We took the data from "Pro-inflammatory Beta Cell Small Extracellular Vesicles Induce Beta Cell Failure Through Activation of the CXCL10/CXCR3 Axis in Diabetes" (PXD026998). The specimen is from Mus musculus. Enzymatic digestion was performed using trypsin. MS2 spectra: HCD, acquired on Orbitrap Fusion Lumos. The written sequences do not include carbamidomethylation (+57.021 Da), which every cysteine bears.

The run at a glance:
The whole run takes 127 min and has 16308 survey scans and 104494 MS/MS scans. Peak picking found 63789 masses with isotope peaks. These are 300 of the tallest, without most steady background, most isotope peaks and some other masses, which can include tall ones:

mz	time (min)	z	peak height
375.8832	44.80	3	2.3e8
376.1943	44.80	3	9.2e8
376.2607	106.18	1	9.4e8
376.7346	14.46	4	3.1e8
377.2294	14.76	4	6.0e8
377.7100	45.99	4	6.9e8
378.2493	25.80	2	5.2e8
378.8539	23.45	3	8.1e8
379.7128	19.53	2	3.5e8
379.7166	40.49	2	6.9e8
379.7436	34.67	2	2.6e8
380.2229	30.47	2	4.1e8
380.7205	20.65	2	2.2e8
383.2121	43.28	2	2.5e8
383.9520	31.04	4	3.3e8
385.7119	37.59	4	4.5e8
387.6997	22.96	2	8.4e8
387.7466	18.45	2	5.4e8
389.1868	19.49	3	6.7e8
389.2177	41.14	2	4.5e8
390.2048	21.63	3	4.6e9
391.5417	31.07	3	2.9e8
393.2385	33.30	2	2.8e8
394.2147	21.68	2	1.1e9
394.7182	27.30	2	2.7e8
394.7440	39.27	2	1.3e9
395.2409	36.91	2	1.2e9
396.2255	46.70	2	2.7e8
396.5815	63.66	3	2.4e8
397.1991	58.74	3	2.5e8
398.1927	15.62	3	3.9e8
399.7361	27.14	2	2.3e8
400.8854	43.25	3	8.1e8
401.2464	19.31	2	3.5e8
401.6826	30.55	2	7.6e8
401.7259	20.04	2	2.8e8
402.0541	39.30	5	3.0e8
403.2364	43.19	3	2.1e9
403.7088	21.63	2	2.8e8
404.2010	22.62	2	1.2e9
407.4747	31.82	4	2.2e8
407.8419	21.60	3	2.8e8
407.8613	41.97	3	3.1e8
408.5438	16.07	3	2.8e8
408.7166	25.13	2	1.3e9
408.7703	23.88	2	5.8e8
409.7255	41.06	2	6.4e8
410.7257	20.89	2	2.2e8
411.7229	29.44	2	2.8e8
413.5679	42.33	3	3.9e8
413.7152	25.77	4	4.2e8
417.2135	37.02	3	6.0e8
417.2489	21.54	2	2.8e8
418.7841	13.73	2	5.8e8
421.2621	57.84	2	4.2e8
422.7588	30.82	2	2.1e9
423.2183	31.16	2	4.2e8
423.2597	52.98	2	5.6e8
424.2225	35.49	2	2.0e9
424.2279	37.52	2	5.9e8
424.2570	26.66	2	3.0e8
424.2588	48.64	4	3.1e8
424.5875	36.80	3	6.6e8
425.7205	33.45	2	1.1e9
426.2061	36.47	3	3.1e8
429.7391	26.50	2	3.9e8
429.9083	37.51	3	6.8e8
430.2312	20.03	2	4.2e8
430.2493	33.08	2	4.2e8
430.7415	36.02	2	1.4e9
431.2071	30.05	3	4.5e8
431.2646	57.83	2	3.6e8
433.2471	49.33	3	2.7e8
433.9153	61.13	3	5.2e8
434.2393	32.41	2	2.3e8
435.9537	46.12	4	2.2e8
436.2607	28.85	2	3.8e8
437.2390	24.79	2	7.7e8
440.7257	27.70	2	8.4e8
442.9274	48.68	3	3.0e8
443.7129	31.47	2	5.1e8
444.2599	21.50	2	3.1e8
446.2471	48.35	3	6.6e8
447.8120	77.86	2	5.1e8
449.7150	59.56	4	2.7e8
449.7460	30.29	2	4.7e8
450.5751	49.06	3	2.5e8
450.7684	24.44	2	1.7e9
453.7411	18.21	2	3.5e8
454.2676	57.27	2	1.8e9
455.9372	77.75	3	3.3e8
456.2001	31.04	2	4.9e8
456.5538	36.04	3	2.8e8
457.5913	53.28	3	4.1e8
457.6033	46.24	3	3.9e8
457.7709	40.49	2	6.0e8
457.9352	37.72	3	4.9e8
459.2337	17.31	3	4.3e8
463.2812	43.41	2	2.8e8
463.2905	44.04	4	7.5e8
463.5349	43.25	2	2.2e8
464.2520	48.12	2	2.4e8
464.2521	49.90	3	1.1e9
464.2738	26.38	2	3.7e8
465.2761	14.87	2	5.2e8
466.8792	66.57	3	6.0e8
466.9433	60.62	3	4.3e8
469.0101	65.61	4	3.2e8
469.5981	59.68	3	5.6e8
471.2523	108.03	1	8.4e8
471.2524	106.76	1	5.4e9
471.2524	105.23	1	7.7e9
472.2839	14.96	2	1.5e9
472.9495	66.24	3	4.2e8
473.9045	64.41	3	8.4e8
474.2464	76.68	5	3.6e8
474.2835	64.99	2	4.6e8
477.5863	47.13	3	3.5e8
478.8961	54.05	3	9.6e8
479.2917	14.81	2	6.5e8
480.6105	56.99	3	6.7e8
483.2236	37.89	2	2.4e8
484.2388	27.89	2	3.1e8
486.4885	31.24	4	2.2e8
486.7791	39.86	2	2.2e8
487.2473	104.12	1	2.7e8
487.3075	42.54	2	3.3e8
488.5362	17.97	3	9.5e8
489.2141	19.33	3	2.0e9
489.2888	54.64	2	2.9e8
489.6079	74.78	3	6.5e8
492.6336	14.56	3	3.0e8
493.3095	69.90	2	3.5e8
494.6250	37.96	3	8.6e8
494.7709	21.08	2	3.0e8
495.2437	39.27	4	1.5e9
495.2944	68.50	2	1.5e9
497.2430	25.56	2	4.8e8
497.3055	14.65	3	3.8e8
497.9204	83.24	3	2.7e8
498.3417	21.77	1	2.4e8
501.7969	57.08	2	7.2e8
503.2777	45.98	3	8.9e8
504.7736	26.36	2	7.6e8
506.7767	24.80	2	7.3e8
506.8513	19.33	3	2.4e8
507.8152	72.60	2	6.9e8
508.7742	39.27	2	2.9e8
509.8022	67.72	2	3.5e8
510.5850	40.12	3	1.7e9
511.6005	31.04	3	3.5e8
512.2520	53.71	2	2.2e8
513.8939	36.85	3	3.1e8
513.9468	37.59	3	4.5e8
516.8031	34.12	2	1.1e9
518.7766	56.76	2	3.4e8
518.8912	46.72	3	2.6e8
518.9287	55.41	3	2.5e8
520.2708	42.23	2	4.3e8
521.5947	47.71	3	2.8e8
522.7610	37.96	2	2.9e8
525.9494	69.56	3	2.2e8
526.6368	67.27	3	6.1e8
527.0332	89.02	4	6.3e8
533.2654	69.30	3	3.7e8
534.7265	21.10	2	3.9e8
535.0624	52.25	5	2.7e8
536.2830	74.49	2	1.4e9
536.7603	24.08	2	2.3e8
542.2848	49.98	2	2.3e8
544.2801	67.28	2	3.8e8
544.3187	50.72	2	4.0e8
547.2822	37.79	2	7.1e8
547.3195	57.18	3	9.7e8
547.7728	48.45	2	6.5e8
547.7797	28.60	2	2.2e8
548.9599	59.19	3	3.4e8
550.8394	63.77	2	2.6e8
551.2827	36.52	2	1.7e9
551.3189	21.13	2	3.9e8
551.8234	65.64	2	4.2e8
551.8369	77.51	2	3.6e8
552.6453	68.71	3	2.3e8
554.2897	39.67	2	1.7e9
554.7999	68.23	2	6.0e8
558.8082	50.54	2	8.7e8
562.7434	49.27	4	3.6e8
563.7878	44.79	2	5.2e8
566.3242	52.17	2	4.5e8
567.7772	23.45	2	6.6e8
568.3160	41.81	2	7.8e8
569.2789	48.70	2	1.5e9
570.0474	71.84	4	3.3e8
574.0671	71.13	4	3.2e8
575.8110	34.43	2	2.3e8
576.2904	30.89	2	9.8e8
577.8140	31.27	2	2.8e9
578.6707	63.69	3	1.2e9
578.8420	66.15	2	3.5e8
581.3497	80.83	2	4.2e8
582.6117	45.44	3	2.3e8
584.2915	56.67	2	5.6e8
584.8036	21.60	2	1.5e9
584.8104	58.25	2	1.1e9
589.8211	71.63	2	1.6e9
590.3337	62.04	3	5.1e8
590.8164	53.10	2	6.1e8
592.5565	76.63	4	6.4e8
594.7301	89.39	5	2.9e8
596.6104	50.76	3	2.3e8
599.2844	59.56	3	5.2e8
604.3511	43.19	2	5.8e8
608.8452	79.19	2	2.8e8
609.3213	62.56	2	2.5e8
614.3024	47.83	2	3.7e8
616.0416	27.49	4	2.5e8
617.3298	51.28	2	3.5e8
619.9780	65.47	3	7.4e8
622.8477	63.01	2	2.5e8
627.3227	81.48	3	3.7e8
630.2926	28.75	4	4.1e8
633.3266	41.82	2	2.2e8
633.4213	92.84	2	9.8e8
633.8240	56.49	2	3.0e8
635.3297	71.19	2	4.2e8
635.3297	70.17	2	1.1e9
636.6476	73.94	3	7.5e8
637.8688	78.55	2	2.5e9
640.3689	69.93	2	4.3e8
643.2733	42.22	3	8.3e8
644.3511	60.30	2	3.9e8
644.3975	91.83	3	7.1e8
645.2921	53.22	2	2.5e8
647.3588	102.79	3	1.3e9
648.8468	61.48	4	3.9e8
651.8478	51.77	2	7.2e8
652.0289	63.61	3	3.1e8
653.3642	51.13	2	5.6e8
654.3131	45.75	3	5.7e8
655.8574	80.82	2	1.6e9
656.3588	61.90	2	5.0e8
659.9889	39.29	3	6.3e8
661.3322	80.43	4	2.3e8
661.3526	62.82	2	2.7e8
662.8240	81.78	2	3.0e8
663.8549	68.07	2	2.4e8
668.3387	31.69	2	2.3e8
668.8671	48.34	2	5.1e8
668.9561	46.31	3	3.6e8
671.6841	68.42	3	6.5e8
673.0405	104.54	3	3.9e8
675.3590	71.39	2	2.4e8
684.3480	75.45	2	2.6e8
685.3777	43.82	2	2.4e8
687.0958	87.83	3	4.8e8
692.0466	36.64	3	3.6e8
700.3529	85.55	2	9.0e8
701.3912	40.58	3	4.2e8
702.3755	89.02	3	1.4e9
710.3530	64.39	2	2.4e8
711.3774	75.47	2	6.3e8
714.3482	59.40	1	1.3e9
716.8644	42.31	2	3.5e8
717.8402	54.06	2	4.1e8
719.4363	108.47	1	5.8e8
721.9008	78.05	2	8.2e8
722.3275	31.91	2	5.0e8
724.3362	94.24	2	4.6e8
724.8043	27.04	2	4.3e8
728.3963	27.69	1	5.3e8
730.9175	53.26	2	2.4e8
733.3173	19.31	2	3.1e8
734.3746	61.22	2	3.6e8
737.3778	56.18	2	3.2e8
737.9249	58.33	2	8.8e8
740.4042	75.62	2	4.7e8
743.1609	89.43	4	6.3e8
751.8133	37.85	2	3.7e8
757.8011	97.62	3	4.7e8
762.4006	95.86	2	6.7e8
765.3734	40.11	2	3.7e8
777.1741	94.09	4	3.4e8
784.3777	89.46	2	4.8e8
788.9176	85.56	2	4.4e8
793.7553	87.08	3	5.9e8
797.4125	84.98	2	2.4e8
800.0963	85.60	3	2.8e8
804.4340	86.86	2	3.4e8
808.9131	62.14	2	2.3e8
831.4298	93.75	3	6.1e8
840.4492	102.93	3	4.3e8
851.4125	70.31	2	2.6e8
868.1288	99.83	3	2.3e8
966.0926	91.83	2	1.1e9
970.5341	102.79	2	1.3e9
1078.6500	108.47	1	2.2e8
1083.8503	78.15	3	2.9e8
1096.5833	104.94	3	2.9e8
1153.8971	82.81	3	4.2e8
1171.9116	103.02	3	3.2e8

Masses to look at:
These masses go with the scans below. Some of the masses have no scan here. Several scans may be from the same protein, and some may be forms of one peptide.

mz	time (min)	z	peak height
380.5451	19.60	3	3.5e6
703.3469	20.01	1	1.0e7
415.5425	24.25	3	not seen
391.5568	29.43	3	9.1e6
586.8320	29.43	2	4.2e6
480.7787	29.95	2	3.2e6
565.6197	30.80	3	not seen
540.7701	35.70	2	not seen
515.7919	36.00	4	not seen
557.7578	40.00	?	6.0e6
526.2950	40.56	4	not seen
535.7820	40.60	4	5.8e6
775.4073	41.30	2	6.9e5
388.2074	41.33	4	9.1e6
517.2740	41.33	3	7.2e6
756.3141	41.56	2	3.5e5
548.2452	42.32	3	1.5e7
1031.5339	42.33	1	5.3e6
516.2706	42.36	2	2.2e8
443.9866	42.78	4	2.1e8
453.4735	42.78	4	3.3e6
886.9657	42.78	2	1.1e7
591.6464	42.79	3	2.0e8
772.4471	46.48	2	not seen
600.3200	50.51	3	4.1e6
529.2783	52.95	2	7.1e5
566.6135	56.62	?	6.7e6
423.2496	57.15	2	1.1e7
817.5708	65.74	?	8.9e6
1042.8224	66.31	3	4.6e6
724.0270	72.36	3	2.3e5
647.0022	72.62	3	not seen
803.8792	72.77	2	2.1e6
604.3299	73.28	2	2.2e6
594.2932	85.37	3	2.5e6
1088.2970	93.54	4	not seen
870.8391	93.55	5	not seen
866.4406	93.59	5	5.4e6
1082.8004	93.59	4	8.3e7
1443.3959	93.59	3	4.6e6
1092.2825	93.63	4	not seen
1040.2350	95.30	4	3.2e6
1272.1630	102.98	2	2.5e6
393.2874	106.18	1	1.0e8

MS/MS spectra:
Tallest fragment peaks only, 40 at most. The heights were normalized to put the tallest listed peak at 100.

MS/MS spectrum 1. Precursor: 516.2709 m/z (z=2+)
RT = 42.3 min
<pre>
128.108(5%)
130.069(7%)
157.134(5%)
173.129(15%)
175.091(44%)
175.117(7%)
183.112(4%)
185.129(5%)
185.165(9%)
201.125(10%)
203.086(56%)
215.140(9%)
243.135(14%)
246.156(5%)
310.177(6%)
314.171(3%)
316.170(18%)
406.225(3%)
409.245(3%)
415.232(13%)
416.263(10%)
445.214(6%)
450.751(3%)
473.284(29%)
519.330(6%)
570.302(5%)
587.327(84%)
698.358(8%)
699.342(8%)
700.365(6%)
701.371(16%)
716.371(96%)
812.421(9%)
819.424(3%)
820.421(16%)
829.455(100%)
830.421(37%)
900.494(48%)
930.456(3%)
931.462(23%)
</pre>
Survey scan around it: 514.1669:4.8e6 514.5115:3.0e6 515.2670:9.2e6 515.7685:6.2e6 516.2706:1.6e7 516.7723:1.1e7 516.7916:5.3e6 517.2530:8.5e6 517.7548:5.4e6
Candidates:
  MALENGGLAR: firm, 99%
Identified fragments: y8 (829.455), y7 (716.371), y6 (587.327), b2 (203.086), y9 (900.494), a2 (175.091), y5 (473.284), b3 (316.170), int. LE (243.135), y8++ (415.232), y4 (416.263), int. LE-CO (215.140), y8-NH3 (812.421), y7-H2O (698.358), y7-NH3 (699.342), y1 (175.117), b4 (445.214), y6-NH3 (570.302), int. AL-CO (157.134), int. AL (185.129), y2 (246.156), y9++ (450.751), y8-H2O++ (406.225), int. ALE (314.171)

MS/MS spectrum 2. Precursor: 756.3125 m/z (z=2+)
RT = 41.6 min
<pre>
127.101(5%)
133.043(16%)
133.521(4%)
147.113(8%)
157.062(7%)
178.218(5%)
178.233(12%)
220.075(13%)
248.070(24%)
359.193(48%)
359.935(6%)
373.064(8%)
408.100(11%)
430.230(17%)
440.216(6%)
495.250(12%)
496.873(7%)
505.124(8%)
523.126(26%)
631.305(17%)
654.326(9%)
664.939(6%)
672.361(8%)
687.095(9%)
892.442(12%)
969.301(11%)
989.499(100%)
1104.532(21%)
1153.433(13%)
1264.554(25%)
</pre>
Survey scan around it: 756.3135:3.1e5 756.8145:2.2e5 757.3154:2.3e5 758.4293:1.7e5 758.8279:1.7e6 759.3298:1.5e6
Candidates:
  CSCDPGYELAPDK: firm, 99%
Identified fragments: y9 (989.499), y3 (359.193), b4 (523.126), y11 (1264.554), b2 (248.070), y10 (1104.532), y4 (430.230), int. PGYELA (631.305), a1 (133.043), b10 (1153.433), a2 (220.075), y8 (892.442), y9++ (495.250), b8 (969.301), b3 (408.100), b4-H2O (505.124), y6 (672.361), y1 (147.113)

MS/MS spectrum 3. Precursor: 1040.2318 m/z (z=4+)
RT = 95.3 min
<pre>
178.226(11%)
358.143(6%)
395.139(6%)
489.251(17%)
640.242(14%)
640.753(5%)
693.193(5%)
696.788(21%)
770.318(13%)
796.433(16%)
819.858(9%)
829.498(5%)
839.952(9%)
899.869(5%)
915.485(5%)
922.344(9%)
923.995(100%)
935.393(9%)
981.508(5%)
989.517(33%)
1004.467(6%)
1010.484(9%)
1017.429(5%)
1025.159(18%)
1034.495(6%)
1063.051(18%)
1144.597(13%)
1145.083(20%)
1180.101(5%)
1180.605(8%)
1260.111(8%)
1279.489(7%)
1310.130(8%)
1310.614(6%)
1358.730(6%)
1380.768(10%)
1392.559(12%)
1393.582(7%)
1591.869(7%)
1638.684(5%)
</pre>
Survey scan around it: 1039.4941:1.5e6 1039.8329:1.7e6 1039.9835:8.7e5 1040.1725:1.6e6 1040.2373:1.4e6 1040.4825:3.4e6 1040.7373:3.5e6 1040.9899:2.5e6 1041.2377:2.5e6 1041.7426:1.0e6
Candidates:
  DCCQEKTPMEIFVCAYFMPASPNPELPDVKLPMNK selected as M+1: good, 90%
Identified fragments: y17++ (923.995), y18++ (989.517), b11++ (696.788), y19++ (1063.051), y4 (489.251), y14++ (796.433), b10++ (640.242), b12++ (770.318), y20++ (1144.597), b11 (1392.559), y12 (1380.768), b13++ (819.858), y15++ (839.952), b7 (922.344), b15++ (935.393), y21++ isotope (1180.605), y22++ (1260.111), y14 (1591.869), b10 (1279.489), int. CAY (395.139), int. PME (358.143), y17-NH3++ (915.485), b5 (693.193), b13 (1638.684), b14++ (899.869), y21++ (1180.101), y7 (829.498)

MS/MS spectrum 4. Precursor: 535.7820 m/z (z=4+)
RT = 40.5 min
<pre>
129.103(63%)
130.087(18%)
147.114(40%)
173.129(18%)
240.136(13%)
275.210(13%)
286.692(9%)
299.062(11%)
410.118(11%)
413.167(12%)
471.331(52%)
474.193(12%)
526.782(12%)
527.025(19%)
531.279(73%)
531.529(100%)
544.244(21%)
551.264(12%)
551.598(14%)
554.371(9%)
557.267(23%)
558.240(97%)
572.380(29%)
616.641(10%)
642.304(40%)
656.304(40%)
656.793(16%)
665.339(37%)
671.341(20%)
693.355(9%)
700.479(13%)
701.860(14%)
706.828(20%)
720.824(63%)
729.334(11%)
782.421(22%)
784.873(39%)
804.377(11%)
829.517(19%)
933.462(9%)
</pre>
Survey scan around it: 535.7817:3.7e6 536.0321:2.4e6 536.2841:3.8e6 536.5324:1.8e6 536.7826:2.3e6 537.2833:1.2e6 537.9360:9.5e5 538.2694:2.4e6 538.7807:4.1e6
Candidates:
  S[Phospho]ETAPVAPAAPAPAEKTPVKK: fair, 65%
  S[Phospho]ETAPAAPAAPAPVEKTPVKK: speculative, 10%
  anything else: speculative, 25%
Different peptides fit this precursor.
Identified fragments for the first candidate: precursor-NH3++++ (531.529), precursor-H2O++++ (531.279), y1-H2O (129.103), y4 (471.331), y1 (147.114), b16++ (784.873), b20+++ (665.339), y5 (572.380), y7 (829.517), y1-NH3 (130.087), y2 (275.210), y6 (700.479), int. APA (240.136), y5-H2O (554.371), b19++ (933.462), y5++ (286.692)

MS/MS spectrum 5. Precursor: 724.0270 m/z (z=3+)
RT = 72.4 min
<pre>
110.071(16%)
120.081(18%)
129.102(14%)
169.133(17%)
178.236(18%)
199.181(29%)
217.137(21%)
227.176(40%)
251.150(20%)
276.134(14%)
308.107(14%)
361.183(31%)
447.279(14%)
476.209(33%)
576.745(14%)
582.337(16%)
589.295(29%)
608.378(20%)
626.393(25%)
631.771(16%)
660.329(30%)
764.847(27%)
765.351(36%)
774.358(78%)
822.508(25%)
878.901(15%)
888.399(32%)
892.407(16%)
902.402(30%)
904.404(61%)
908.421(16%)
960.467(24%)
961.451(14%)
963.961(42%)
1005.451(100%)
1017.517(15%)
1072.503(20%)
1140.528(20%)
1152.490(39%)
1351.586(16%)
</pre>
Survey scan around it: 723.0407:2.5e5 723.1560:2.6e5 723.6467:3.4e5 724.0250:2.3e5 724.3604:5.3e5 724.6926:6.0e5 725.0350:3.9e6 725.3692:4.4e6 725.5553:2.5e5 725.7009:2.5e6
Candidates:
  HLDDLKGTFAALSELHCDK: tentative, 60%
  anything else: tentative, 40%
Identified fragments: y7 (888.399), y17++ (960.467), b2 (251.150), y9 (1072.503), imm. F (120.081), imm. H (110.071), y1-H2O (129.102)

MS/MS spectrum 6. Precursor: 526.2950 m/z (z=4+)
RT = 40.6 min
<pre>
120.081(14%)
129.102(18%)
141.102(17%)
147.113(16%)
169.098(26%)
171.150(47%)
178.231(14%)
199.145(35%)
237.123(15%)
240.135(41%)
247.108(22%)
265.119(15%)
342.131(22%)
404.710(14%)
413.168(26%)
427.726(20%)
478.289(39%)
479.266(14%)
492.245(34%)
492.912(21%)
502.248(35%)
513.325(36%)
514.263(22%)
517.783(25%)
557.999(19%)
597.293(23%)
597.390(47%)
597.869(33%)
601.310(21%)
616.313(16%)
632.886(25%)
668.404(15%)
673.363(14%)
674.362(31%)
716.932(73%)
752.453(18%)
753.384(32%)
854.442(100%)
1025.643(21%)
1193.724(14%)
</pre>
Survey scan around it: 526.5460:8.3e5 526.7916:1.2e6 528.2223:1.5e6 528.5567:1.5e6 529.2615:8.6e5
Candidates:
  [Acetyl]-SETAPAAPAAPAPVEKTPVKK: good, 90%
Identified fragments: y14++ (716.932), int. APA (240.135), y14+++ (478.289), y9++ (513.325), b4-H2O (413.168), y12++ (632.886), b3-H2O (342.131), y9 (1025.643), y17+++ (557.999), y1-H2O (129.102), y15++ (752.453), y1 (147.113), y13++ (668.404), y11 (1193.724), int. PAAPAA (479.266)

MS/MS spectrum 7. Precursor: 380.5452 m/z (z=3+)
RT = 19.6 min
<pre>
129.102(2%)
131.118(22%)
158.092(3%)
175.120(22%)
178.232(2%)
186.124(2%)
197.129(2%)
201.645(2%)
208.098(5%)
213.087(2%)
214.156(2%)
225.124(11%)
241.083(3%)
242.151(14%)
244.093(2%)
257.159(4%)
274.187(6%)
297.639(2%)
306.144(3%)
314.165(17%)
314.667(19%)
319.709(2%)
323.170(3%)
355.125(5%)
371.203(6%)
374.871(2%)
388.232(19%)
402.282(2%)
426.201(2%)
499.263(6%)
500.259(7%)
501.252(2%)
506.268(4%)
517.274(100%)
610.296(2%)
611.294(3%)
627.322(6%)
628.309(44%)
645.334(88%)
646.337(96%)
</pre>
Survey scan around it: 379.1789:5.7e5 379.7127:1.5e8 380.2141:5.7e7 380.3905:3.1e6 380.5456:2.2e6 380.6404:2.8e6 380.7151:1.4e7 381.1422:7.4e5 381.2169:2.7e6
Candidates:
  QLM[Oxidation]KQYRR selected as M+1: speculative, 30%
  anything else: fair, 70%
Identified fragments: b4 (517.274), b5 isotope (646.337), b5 (645.334), b5-NH3 (628.309), y1 (175.120), b5-H2O++ isotope (314.667), b5-H2O++ (314.165), b2 (242.151), b2-NH3 (225.124), b4-NH3 (500.259), b5-H2O (627.322), b4-H2O (499.263), int. KQ (257.159), b5++ (323.170), y1-NH3 (158.092), a2 (214.156)

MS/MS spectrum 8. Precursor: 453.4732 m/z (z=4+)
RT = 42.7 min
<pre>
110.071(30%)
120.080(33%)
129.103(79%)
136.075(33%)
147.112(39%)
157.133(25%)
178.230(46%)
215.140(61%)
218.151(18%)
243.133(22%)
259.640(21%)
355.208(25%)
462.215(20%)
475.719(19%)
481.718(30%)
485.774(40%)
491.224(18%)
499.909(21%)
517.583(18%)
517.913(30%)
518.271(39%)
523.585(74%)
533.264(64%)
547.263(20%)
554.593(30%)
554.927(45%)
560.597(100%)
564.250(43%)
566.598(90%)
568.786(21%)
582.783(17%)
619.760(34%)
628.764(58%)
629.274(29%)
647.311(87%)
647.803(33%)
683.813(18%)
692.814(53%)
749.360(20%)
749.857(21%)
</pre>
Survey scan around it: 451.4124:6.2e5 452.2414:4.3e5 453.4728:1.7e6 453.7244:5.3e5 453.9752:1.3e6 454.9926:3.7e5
Candidates:
  LEALKEGGGSLAEYHAK and a calcium ion in place of two protons (+37.947 Da), position not fixed by the fragments: good, 90%
Identified fragments: y16+++ (566.598), y5 (647.311), y1-H2O (129.103), y15+++ (523.585), a2 (215.140), y12++ (628.764), y13++ (692.814), y4 (518.271), y1 (147.112), y12-H2O++ (619.760), imm. Y (136.075), b10-H2O++ (481.718), imm. H (110.071), y3 (355.208), b2 (243.133), y14++ isotope (749.857), y14+++ (499.909), y4++ (259.640), b11++ (547.263), y14++ (749.360), y13+++ (462.215), y2 (218.151), y13-H2O++ (683.813), b12++ (582.783)

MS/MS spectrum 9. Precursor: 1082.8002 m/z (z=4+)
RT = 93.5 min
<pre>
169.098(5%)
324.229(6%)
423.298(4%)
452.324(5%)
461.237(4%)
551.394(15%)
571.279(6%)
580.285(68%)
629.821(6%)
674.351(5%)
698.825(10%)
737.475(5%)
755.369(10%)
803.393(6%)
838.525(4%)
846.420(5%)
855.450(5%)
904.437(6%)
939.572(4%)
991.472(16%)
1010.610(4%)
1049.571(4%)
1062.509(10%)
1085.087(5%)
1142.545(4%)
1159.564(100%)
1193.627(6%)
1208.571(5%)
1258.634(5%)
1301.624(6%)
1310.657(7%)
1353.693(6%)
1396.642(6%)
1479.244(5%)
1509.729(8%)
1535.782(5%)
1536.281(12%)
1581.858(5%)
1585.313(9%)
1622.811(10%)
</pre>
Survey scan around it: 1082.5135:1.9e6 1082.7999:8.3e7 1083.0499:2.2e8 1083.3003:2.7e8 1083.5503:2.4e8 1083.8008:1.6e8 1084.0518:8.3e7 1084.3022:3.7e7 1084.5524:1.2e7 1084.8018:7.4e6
Candidates:
  ILDDLSPHDQFDLISFSSEATTWKPLLVPASTENVNEAK: good, 90%
Identified fragments: y11 (1159.564), y11++ (580.285), y9 (991.472), b27++ isotope (1536.281), b14 (1622.811), b12++ (698.825), b13++ (755.369), y10 (1062.509), b28++ (1585.313), b13 (1509.729), y8 (904.437), y11-H2O++ (571.279), int. PLL (324.229), b12 (1396.642), y25++ (1353.693), y12++ (629.821), y7 (803.393), b27++ (1535.782), y15 (1581.858), b26++ (1479.244), int. KPLL (452.324), y6 (674.351), b15-H2O++ (846.420), int. PA (169.098), y20++ (1085.087), y12 (1258.634), b22-NH3++ (1208.571), int. PLLV (423.298), y11-NH3 (1142.545), y4 (461.237), y19++ (1049.571)

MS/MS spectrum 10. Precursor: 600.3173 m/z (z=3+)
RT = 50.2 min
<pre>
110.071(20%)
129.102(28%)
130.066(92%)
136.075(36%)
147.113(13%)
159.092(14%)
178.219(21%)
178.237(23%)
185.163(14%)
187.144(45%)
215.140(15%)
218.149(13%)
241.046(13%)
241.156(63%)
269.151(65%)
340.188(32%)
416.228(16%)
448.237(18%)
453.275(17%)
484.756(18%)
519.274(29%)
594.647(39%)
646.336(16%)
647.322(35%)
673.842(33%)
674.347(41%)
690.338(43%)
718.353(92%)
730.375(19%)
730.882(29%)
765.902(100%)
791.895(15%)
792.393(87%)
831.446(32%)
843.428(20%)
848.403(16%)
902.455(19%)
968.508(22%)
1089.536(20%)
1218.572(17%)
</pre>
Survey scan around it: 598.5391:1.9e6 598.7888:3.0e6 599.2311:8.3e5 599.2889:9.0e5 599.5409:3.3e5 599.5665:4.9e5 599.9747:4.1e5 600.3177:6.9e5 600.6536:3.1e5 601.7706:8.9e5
Relative to scan 8, the neutral mass is about 11.93 Da lighter. Recurring here: scan 8's y1, y2 and y5.
Candidates:
  [Delta:H(2)C(2)]-LEALKEGGGSLAEYHAK: fair, 65%
  anything else: speculative, 35%
Identified fragments: y15++ (765.902), y6 (718.353), b2 (269.151), a2 (241.156), y13++ isotope (674.347), precursor-NH3+++ (594.647), imm. Y (136.075), y5 (647.322), y13++ (673.842), b3 (340.188), y7 (831.446), y14++ isotope (730.882), y1-H2O (129.102), b10 (968.508), imm. H (110.071), y11 (1089.536), y14++ (730.375), b10++ (484.756), y12 (1218.572), b4 (453.275), y7++ (416.228), y1 (147.113), y2 (218.149)

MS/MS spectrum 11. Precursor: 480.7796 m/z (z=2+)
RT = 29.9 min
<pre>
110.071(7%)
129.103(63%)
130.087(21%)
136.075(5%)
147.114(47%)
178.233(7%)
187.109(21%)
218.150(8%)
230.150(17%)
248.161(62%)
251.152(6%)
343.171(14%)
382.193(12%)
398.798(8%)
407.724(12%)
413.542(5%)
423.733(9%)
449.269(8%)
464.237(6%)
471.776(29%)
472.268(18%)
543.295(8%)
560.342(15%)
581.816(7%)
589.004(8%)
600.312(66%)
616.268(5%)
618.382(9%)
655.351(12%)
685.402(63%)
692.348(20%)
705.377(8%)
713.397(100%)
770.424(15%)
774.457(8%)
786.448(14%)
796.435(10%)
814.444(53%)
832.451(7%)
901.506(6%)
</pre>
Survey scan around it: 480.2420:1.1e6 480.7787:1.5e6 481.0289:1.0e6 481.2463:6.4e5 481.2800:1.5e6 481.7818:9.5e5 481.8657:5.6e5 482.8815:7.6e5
Candidates:
  RADLSGITK: firm, 99%
Identified fragments: b7 (713.397), b6 (600.312), y1-H2O (129.103), a7 (685.402), y2 (248.161), b8 (814.444), y1 (147.114), precursor-H2O++ (471.776), y1-NH3 (130.087), precursor-NH3++ (472.268), y2-H2O (230.150), y8-H2O (786.448), b3 (343.171), b8++ (407.724), b8-H2O (796.435), y6 (618.382), b5 (543.295)

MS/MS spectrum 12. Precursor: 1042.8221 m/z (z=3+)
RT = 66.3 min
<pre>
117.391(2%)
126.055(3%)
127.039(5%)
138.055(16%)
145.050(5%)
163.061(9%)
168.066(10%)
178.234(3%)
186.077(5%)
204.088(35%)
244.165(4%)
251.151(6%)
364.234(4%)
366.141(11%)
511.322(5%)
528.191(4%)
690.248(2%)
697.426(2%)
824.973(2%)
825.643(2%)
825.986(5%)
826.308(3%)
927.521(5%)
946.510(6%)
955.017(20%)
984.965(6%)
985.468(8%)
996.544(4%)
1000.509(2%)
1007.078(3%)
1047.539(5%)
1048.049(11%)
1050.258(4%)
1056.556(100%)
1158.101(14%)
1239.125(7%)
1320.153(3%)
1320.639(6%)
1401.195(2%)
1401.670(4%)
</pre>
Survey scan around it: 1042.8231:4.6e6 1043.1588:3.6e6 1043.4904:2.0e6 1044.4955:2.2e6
Candidates:
  LHINYNN[Glycan:HexNAc2Hex5]LTESVGPLPK selected as M+1: good, 90%
Identified fragments: Y1++ (1056.556), ox HexNAc (204.088), Y0++ (955.017), ox HexNAc fragment (138.055), Y2++ (1158.101), ox HexHexNAc (366.141), ox HexNAc-2H2O (168.066), Y3++ (1239.125), b2 (251.151), ox HexNAc-H2O (186.077), y5 (511.322), y9 (927.521), ox Hex2HexNAc (528.191), y2 (244.165), b3 (364.234), Y4++ (1320.153), y7 (697.426)

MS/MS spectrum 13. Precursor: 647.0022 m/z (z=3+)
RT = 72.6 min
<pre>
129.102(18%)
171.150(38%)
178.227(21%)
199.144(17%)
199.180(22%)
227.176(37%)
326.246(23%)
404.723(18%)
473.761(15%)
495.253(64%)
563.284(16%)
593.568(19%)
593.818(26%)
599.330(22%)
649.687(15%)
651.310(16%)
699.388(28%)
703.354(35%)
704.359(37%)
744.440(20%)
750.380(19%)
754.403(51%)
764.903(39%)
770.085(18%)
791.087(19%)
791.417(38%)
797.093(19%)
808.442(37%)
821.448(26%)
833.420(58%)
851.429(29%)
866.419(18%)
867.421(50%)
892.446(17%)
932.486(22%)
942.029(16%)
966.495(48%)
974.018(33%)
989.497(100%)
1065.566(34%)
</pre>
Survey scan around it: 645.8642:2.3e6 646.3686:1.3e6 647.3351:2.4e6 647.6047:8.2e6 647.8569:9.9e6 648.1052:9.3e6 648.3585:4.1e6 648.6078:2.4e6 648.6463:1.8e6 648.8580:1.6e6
Candidates:
  GVHEVEVTVPDTITEWK: good, 90%
Identified fragments: y8 (989.497), y8++ (495.253), b8-H2O (833.420), b8 (851.429), b9-H2O (932.486), b7 (750.380), a2 (129.102), y7 (892.446), b6 (651.310), y4 (563.284)

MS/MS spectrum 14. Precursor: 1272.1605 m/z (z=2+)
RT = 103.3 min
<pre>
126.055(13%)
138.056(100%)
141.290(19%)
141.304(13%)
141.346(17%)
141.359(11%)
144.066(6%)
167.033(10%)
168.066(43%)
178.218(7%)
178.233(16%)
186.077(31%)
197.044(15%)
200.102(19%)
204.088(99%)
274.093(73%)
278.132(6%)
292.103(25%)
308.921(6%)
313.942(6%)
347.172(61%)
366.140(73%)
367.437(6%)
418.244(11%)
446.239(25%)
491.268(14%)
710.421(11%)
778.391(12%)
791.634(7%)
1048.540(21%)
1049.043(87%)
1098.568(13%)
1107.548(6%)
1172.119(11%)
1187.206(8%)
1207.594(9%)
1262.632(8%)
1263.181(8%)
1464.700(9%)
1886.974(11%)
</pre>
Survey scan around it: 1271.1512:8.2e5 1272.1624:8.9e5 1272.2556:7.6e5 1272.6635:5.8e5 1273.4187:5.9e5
Candidates: unknown

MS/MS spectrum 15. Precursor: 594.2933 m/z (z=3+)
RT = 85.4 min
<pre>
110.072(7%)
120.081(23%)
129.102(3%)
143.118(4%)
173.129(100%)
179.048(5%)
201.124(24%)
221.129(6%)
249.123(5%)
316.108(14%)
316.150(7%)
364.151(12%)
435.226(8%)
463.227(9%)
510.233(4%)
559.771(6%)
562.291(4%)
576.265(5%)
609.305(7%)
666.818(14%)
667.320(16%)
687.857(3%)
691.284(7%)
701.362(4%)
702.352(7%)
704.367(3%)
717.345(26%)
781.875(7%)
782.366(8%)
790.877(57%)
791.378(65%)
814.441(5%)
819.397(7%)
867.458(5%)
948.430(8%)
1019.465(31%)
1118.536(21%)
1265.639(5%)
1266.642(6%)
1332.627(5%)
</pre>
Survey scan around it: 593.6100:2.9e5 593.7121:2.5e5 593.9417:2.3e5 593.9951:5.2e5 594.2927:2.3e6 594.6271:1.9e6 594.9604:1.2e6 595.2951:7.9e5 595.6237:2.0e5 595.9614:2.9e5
Candidates:
  SLFTDVVAEKDLFHC: firm, 99%
Identified fragments: a2 (173.129), y13++ isotope (791.378), y13++ (790.877), y8 (1019.465), y12++ (717.345), b2 (201.124), imm. F (120.081), y9 (1118.536), y11++ isotope (667.320), y11++ (666.818), y2 (316.108), int. FTD (364.151), y13-NH3++ (782.366), y7 (948.430), imm. H (110.072), y10++ (609.305), y13-H2O++ (781.875), y6 (819.397), y5 (691.284), int. TDV (316.150), int. FT-CO (221.129), y9++ (559.771), y11 (1332.627), y1 (179.048), y4 (576.265), int. FT (249.123), y8++ (510.233)

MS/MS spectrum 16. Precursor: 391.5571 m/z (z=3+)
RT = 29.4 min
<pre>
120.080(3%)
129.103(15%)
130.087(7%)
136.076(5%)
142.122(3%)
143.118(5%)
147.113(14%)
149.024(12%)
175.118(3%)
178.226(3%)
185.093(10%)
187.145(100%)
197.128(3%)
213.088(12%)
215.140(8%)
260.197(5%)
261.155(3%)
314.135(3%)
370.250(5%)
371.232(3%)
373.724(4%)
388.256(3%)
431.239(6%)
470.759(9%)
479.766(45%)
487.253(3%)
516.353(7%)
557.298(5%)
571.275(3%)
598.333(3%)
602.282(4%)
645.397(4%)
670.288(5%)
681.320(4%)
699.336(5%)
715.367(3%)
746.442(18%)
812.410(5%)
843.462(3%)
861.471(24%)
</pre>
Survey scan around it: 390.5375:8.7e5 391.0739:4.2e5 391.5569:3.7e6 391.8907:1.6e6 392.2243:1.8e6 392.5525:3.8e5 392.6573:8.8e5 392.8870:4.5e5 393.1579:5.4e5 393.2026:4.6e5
Candidates:
  TLPDTEKQIK: firm, 99%
Identified fragments: a2 (187.145), y8++ (479.766), y7 (861.471), y6 (746.442), y1-H2O (129.103), y1 (147.113), int. PD (213.088), int. PD-CO (185.093), y8-H2O++ (470.759), b2 (215.140), y4 (516.353), y1-NH3 (130.087), y7++ (431.239), int. PDTEKQ (699.336), y2 (260.197), y6++ (373.724), y5 (645.397), y3 (388.256), int. PDT (314.135), y7-H2O (843.462), y3-NH3 (371.232), int. PDTEK (571.275), int. TEKQ (487.253), b2-H2O (197.128)

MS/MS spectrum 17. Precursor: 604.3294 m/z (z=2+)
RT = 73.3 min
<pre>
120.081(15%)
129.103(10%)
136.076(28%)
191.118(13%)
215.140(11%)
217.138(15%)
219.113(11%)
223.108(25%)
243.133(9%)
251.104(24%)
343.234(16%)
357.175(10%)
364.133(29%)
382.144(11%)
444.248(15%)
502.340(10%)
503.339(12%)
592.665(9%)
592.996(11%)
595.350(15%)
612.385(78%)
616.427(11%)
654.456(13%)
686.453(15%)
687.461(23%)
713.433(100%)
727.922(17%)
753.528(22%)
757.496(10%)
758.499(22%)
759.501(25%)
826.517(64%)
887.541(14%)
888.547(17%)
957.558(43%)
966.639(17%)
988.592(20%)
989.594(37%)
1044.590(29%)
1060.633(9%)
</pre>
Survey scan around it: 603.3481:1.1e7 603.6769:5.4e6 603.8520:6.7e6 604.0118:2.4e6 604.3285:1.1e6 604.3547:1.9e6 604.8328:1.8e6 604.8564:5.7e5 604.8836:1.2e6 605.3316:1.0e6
Candidates:
  YSMITPNILR: firm, 99%
Identified fragments: y6 (713.433), y5 (612.385), y7 (826.517), y8 (957.558), b3-H2O (364.133), y9 (1044.590), imm. Y (136.076), a2 (223.108), b2 (251.104), b3 (382.144), int. IT (215.140)

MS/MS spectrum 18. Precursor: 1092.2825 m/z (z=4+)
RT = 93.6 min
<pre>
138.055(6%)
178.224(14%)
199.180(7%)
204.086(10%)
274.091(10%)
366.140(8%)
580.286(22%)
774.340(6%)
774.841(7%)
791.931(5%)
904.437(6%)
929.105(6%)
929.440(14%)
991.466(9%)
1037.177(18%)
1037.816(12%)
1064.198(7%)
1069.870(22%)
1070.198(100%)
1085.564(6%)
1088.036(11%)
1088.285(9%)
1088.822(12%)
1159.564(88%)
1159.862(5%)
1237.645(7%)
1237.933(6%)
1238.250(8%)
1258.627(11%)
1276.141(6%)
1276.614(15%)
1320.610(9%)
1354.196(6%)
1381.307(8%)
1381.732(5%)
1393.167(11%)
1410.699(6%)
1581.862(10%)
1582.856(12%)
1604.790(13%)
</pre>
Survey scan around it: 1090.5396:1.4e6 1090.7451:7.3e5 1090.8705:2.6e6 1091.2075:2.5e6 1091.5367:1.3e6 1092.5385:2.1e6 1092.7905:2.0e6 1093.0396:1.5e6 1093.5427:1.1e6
Candidates:
  ILDDLSPHDQFDLISFSSEATTWKPLLVPASTENVNEAK plus a calcium ion in place of two protons (+37.947 Da), site not determined: tentative, 40%
  anything else: tentative, 60%
Identified fragments: y11 (1159.564), y11++ (580.286), b28+++ (1069.870), b24+++ isotope (929.440), y15 isotope (1582.856), precursor-NH3++++ (1088.036), y12 (1258.627), y15 (1581.862), precursor-NH3++++ isotope (1088.285), y9 (991.466), a2 (199.180), b13++ isotope (774.841), b13++ (774.340), y8 (904.437), b24+++ (929.105)

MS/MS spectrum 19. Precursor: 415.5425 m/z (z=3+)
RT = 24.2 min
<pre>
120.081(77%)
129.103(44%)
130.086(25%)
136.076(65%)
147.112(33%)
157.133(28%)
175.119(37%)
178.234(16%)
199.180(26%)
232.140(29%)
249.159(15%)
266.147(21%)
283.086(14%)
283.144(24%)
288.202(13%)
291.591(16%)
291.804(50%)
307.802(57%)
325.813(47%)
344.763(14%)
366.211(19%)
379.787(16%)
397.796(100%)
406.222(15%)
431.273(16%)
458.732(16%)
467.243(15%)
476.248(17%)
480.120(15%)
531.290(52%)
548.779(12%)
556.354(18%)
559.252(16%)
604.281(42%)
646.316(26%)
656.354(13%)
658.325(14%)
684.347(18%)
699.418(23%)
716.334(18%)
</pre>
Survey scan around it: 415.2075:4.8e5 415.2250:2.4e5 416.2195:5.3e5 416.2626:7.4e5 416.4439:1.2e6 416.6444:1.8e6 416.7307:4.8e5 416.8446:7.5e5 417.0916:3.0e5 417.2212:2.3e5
Candidates:
  FYSDNSVQRK selected as M+1: firm, 98%
Identified fragments: imm. F (120.081), imm. Y (136.076), y1-H2O (129.103), y1 (147.112), y1-NH3 (130.086), a2 (283.144), y6++ (366.211), y8-NH3++ (458.732), y3 (431.273), y8++ (467.243), y9++ (548.779)

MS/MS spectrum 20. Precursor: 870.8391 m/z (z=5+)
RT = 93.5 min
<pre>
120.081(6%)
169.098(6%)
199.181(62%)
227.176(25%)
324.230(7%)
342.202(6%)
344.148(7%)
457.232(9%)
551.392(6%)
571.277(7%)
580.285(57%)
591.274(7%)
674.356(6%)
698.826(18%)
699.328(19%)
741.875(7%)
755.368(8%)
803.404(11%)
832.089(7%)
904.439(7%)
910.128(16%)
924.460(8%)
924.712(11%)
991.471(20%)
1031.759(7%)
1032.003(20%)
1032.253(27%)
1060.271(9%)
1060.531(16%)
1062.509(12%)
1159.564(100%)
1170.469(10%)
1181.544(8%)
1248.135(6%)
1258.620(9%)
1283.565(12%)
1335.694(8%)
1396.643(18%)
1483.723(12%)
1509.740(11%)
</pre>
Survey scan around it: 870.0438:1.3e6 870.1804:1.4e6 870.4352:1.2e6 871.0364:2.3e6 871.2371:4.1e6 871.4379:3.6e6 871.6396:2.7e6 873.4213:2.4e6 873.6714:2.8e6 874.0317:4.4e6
Candidates:
  ILDDLSPHDQFDLISFSSEATTWKPLLVPASTENVNEAK + a sodium ion in place of a proton (+21.982 Da) (site open): tentative, 40%
  anything else: tentative, 60%
Identified fragments: y11 (1159.564), a2 (199.181), y11++ (580.285), b2 (227.176), y9 (991.471), b12++ isotope (699.328), b12++ (698.826), b12 (1396.643), y25+++ (910.128), y10 (1062.509), b13 (1509.740), b4 (457.232), y12 (1258.620), b13++ (755.368), y11-H2O++ (571.277), int. PLL (324.230), y8 (904.439), y23+++ (832.089), int. LDD (344.148), int. PA (169.098), y6 (674.356), imm. F (120.081), b3 (342.202)

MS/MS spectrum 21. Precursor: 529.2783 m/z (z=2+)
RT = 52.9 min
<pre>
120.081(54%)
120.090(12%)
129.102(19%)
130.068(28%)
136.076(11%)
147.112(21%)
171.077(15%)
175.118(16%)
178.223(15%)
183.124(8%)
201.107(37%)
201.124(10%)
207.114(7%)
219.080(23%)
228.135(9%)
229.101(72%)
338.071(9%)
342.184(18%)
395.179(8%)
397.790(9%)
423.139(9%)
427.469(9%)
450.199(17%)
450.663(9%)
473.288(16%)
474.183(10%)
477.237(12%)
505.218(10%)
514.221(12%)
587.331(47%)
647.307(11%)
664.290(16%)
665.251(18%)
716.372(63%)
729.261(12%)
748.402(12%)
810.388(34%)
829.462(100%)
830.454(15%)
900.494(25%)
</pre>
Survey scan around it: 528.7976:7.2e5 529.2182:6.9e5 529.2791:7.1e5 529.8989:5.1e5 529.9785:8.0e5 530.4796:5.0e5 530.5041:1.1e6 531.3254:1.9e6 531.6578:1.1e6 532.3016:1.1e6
Compared with scan 1, the neutral mass is about 26.01 Da heavier. Recurring here: that scan's y1, y5, y6, y7, y8 and y9. Shifted by that mass: scan 1's b2 to 229.101, b3 to 342.184.
Candidates:
  [Delta:H(2)C(2)]-MALENGGLAR: good, 85%
  anything else: speculative, 15%
Identified fragments: y8 (829.462), b2 (229.101), y7 (716.372), y6 (587.331), a2 (201.107), a1 (130.068), y9 (900.494), b3 (342.184), y5 (473.288), y1 (175.118), int. GGL (228.135)

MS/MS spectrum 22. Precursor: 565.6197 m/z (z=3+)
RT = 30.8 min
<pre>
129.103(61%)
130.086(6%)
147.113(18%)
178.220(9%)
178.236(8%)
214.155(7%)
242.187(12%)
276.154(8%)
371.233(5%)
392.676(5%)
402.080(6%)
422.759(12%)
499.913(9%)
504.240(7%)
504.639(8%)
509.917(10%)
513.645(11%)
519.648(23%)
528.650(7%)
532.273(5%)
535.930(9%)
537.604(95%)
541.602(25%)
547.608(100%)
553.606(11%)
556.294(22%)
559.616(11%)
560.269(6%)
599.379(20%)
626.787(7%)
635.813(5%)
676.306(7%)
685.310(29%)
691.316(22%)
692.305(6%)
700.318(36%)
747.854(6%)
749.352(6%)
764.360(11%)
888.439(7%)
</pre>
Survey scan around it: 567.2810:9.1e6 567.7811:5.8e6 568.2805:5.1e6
Candidates: unidentified

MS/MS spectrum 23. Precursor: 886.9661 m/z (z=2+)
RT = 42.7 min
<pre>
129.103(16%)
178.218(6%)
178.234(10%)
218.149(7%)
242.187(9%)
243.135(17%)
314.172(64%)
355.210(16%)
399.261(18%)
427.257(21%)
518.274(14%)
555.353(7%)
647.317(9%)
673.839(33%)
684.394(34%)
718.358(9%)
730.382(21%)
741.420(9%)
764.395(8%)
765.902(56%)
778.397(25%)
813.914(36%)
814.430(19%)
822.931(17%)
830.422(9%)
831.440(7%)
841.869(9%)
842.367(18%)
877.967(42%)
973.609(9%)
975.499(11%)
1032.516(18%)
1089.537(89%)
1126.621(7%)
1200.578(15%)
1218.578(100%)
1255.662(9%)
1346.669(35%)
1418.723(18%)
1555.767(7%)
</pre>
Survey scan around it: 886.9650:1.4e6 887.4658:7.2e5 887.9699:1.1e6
Relative to scan 8, this peptide measures about 37.95 Da lighter. Shared peaks include that scan's b2, y2, y3, y4 and y5. Moved by the same mass, divided by the ion's charge: that scan's y13++ to 673.839, y14++ to 730.382.
Candidates:
  LEALKEGGGSLAEYHAK: firm, 99%
Identified fragments: y12 (1218.578), y11 (1089.537), b3 (314.172), y15++ (765.902), precursor-H2O++ (877.967), b16++ (813.914), y13 (1346.669), b6 (684.394), y13++ (673.839), b15++ (778.397), b4 (427.257), y14++ (730.382), y10 (1032.516), b14 (1418.723), a4 (399.261), b2 (243.135), y1-H2O (129.103), y3 (355.210), y12-H2O (1200.578), y4 (518.274), y9 (975.499), y16++ (830.422), y5 (647.317), y6 (718.358), b7 (741.420), b13 (1255.662), int. LK (242.187), b5 (555.353), b12 (1126.621), y2 (218.149), b15 (1555.767), y7 (831.440)

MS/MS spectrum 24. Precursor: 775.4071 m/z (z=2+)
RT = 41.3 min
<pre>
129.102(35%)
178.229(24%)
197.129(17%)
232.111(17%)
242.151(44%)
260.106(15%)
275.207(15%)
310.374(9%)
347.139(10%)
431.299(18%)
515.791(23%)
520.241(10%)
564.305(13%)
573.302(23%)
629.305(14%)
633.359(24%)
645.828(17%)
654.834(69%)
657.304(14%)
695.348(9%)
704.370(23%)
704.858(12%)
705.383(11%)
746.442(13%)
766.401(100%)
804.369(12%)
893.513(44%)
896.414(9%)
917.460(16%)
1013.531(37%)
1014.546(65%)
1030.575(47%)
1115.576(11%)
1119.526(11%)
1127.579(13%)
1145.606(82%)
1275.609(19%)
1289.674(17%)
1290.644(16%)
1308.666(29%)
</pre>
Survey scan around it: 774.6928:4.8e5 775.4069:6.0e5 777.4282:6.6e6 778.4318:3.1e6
Candidates:
  AAVYN[Deamidated]HFISDGVKK: firm, 99%
Identified fragments: precursor-H2O++ (766.401), y10 (1145.606), y11++ (654.834), y9 (1030.575), y8 (893.513), b3 (242.151), y9-NH3 (1013.531), y1-H2O (129.102), y11 (1308.666), y6 (633.359), y9++ (515.791), y10++ (573.302), y12++ (704.370), b12 (1275.609), y4 (431.299), y11-H2O++ (645.828), y11-H2O (1290.644), b8 (917.460), y2 (275.207), b6 (657.304), b12-H2O++ (629.305), y7 (746.442), y10-H2O++ (564.305), y10-H2O (1127.579), b7 (804.369), b10 (1119.526), b5 (520.241)

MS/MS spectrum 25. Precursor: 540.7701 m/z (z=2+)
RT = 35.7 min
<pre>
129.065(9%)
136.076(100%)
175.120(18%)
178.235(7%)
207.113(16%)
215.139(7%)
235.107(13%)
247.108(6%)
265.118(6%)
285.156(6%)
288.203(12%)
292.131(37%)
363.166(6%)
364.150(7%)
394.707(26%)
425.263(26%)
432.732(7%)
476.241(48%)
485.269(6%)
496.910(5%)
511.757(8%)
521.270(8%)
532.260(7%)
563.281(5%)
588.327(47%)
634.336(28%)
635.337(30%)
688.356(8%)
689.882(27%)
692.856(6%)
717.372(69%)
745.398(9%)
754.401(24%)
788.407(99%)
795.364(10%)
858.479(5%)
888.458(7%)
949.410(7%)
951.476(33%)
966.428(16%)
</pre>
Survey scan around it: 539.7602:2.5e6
Candidates: no confident match
Part of the spectrum fits: GAYAEYHLR (2+, m/z 540.27): b2 (129.065), y1 (175.120), y2 (288.203), b3 (292.131), b4 (363.166), y3 (425.263), y4 (588.327), y5 (717.372), y6 (788.407)

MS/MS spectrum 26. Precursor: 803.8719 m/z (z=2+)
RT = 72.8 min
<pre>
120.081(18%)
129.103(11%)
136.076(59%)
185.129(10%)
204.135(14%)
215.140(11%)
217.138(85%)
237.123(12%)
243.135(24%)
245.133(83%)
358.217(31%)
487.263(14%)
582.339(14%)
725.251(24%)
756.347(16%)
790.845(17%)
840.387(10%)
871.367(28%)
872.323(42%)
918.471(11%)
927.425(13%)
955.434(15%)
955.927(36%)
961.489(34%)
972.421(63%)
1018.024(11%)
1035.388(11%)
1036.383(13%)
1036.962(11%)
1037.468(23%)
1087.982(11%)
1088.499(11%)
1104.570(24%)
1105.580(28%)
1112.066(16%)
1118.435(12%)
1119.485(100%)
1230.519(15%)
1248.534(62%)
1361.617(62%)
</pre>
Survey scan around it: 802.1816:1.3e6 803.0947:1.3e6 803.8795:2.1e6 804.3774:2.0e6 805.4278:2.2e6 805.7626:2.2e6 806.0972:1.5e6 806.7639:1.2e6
Candidates: unknown
Part of the spectrum fits: MLLEFTDTSYEEK (2+, m/z 803.37): b2 (245.133), b3 (358.217), y7 (871.367), y8 (972.421), y9 (1119.485), y10 (1248.534), y11 (1361.617)

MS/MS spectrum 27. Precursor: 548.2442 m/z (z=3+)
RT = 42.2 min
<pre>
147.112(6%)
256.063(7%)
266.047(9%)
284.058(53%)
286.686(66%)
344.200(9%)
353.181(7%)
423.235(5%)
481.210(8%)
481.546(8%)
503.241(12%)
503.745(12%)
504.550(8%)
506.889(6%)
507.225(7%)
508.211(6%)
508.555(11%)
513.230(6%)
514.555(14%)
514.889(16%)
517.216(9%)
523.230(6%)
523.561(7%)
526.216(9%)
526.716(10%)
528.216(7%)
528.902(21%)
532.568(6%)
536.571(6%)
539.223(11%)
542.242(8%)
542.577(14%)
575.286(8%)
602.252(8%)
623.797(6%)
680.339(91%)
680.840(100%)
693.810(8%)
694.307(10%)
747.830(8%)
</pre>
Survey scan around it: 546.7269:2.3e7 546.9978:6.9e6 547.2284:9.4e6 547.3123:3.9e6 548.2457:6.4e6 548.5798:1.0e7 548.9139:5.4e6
Candidates:
  QQLAPYSDDLRQR with an iron(III) ion in place of three protons (+52.911 Da); the site is not settled: tentative, 40%
  anything else: tentative, 60%
Identified fragments: y4++ (286.686), precursor-NH3+++ (542.577), y11++ isotope (694.307), y5++ (344.200), precursor-H2O+++ (542.242), y11++ (693.810), b3-NH3 (353.181), b4-H2O (423.235)

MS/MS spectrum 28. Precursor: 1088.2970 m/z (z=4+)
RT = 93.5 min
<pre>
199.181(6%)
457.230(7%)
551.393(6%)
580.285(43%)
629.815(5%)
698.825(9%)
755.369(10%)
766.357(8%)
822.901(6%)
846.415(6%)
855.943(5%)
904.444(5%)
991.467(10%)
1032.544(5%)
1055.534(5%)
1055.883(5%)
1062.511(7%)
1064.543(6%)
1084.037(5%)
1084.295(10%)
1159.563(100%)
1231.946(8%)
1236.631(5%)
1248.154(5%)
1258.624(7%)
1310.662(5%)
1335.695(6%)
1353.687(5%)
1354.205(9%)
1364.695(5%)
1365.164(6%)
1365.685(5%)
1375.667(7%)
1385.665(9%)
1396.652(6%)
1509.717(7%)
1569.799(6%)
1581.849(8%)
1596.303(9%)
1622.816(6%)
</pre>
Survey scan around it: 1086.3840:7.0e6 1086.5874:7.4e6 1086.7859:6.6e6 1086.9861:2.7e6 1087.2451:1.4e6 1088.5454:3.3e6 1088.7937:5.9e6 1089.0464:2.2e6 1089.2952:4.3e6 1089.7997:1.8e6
Candidates:
  ILDDLSPHDQFDLISFSSEATTWKPLLVPASTENVNEAK and a sodium ion in place of a proton (+21.982 Da), position not fixed by the fragments: tentative, 40%
  anything else: tentative, 60%
Identified fragments: y11 (1159.563), y11++ (580.285), precursor-NH3++++ isotope (1084.295), b13++ (755.369), y9 (991.467), b28++ (1596.303), b12++ (698.825), y15 (1581.849), y33+++ (1231.946), y12 (1258.624), y10 (1062.511), b13 (1509.717), b4 (457.230), b14 (1622.816), b28+++ (1064.543), b15-H2O++ (846.415), b12 (1396.652), a2 (199.181), y13-H2O (1353.687), y25++ (1364.695), precursor-NH3++++ (1084.037), y8 (904.444), y12++ (629.815)

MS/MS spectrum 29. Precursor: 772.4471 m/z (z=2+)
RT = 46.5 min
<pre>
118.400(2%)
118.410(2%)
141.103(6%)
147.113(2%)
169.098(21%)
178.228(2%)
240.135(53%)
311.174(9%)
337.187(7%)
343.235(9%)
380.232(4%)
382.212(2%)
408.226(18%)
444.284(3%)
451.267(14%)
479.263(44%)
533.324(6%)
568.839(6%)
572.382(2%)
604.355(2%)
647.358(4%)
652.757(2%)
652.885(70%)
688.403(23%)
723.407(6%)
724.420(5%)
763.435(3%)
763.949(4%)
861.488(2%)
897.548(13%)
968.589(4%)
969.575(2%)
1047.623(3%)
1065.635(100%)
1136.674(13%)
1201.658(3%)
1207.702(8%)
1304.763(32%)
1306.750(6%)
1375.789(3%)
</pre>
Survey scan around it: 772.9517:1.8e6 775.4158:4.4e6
Candidates:
  PAAPAAPAPVEKTPVK: firm, 99%
Identified fragments: y10 (1065.635), y13++ (652.885), b3 (240.135), b6 (479.263), y13 (1304.763), y14++ (688.403), b2 (169.098), b5 (408.226), a6 (451.267), y8 (897.548), y11 (1136.674), int. AAPA (311.174), y3 (343.235), y12 (1207.702), b4 (337.187), a2 (141.103), y10++ (533.324), y11++ (568.839), y9 (968.589), a5 (380.232), b8 (647.358), precursor-H2O++ (763.435), b13 (1201.658), y4 (444.284), y10-H2O (1047.623), y14 (1375.789), y1 (147.113), y5 (572.382), y12++ (604.355)

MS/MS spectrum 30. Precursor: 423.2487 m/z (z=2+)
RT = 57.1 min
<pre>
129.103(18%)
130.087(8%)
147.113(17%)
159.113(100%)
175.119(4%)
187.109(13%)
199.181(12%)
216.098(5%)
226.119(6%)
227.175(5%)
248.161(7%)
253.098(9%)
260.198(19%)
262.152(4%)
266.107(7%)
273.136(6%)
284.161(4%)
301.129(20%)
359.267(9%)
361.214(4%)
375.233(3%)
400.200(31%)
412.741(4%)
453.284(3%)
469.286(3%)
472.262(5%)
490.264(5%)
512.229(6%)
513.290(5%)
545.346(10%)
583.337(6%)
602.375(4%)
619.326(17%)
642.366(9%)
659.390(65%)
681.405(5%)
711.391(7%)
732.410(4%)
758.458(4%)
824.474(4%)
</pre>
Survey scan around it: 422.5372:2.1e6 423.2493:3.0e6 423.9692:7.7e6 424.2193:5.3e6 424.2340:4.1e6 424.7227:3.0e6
Candidates:
  SVNWVIK: firm, 99%
Identified fragments: a2 (159.113), y5 (659.390), int. VNW (400.200), int. NW (301.129), y2 (260.198), y1-H2O (129.103), y1 (147.113), b2 (187.109), y4 (545.346), y5-NH3 (642.366), y3 (359.267), y1-NH3 (130.087), int. NW-CO (273.136), y6 (758.458)
Likely interfering peptide: TNLLLQAHLSR (3+, m/z 422.58): y1 (175.119), b2 (216.098), y2 (262.152), y3 (375.233), y5 (583.337), y6 (711.391), y7 (824.474)

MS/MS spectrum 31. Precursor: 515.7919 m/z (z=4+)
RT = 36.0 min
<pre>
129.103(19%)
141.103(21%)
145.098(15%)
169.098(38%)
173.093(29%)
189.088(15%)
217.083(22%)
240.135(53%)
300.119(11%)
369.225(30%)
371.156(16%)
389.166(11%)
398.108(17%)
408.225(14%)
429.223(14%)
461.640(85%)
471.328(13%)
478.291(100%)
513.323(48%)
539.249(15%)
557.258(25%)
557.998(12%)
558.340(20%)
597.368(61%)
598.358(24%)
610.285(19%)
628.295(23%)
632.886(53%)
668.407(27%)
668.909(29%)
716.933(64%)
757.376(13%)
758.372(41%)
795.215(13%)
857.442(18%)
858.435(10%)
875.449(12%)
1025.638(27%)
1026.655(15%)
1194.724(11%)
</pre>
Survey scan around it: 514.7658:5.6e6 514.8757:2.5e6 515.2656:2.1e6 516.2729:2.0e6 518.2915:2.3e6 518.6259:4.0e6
Compared with scan 6, the neutral mass is about 42.01 Da lighter. Shared peaks include scan 6's y9, y9++, y12++, y13++, y14++, y14+++ and y17+++.
Candidates:
  SETAPAAPAAPAPVEKTPVKK: good, 90%
Identified fragments: y14+++ (478.291), y14++ (716.933), y11++ (597.368), int. APA (240.135), y12++ (632.886), y9++ (513.323), int. AP (169.098), int. TA (173.093), y13++ isotope (668.909), y13++ (668.407), y9 (1025.638), b6 (557.258), b7 (628.295), b2 (217.083), int. AP-CO (141.103), b7-H2O (610.285), y1-H2O (129.103), b4-H2O (371.156), b6-H2O (539.249), a2 (189.088), int. TA-CO (145.098), int. PAAPA (408.225), y4 (471.328), y17+++ (557.998), b3-H2O (300.119), b4 (389.166)

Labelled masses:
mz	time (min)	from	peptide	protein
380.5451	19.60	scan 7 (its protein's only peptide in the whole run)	QLM[Oxidation]KQYRR selected as M+1 (only a guess)	Ascc3, if the peptide is right (rests on one peptide)
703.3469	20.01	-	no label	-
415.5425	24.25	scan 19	FYSDNSVQRK selected as M+1	Bmp1
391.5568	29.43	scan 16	TLPDTEKQIK	-
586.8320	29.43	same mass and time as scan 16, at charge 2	TLPDTEKQIK	-
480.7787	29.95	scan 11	RADLSGITK	-
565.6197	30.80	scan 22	no label	-
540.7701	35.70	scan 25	no label	-
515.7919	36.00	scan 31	SETAPAAPAAPAPVEKTPVKK	H1-3
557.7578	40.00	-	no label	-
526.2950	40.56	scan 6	[Acetyl]-SETAPAAPAAPAPVEKTPVKK	H1-3
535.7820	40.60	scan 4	S[Phospho]ETAPVAPAAPAPAEKTPVKK (uncertain)	-
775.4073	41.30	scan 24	AAVYN[Deamidated]HFISDGVKK	-
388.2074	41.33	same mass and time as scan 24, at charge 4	AAVYN[Deamidated]HFISDGVKK	-
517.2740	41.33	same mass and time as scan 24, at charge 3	AAVYN[Deamidated]HFISDGVKK	-
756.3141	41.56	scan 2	CSCDPGYELAPDK	Bmp1
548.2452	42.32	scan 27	QQLAPYSDDLRQR and an iron(III) ion in place of three protons (+52.911 Da), position not fixed by the fragments (only a guess)	-
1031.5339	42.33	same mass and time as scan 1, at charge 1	MALENGGLAR	-
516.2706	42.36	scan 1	MALENGGLAR	-
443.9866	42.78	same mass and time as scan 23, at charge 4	LEALKEGGGSLAEYHAK	-
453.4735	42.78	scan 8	LEALKEGGGSLAEYHAK with a calcium ion in place of two protons (+37.947 Da); the site is not settled	-
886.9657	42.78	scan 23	LEALKEGGGSLAEYHAK	-
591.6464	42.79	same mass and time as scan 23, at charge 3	LEALKEGGGSLAEYHAK	-
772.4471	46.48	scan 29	PAAPAAPAPVEKTPVK	H1-3
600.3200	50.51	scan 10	[Delta:H(2)C(2)]-LEALKEGGGSLAEYHAK (uncertain)	-
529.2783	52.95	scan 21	[Delta:H(2)C(2)]-MALENGGLAR	-
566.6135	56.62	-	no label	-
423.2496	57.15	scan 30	SVNWVIK	-
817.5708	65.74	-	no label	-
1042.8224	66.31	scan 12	LHINYNN[Glycan:HexNAc2Hex5]LTESVGPLPK selected as M+1	-
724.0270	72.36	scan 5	HLDDLKGTFAALSELHCDK (uncertain)	-
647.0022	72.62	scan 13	GVHEVEVTVPDTITEWK	-
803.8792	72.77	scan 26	no label	-
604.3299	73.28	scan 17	YSMITPNILR	-
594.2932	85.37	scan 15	SLFTDVVAEKDLFHC	-
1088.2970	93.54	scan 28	ILDDLSPHDQFDLISFSSEATTWKPLLVPASTENVNEAK + a sodium ion in place of a proton (+21.982 Da) (site open) (only a guess)	-
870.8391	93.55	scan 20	ILDDLSPHDQFDLISFSSEATTWKPLLVPASTENVNEAK, carrying a sodium ion in place of a proton (+21.982 Da) at an undetermined site (only a guess)	-
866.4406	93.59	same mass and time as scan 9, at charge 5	ILDDLSPHDQFDLISFSSEATTWKPLLVPASTENVNEAK	-
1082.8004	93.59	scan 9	ILDDLSPHDQFDLISFSSEATTWKPLLVPASTENVNEAK	-
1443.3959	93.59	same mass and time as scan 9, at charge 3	ILDDLSPHDQFDLISFSSEATTWKPLLVPASTENVNEAK	-
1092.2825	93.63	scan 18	ILDDLSPHDQFDLISFSSEATTWKPLLVPASTENVNEAK plus a calcium ion in place of two protons (+37.947 Da), site not determined (only a guess)	-
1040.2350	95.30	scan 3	DCCQEKTPMEIFVCAYFMPASPNPELPDVKLPMNK selected as M+1	-
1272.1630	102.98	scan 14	no label	-
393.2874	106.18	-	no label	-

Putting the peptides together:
- Scans 2 and 19: 2 peptides of Bone morphogenetic protein 1 (Bmp1, P98063). These scans cover residues 577-589 and 846-855 of its 991 residues.
- Scans 6, 29 and 31: 2 peptides of Histone H1.3 (H1-3, P43277). These scans cover residues 2-22 of its 221 residues.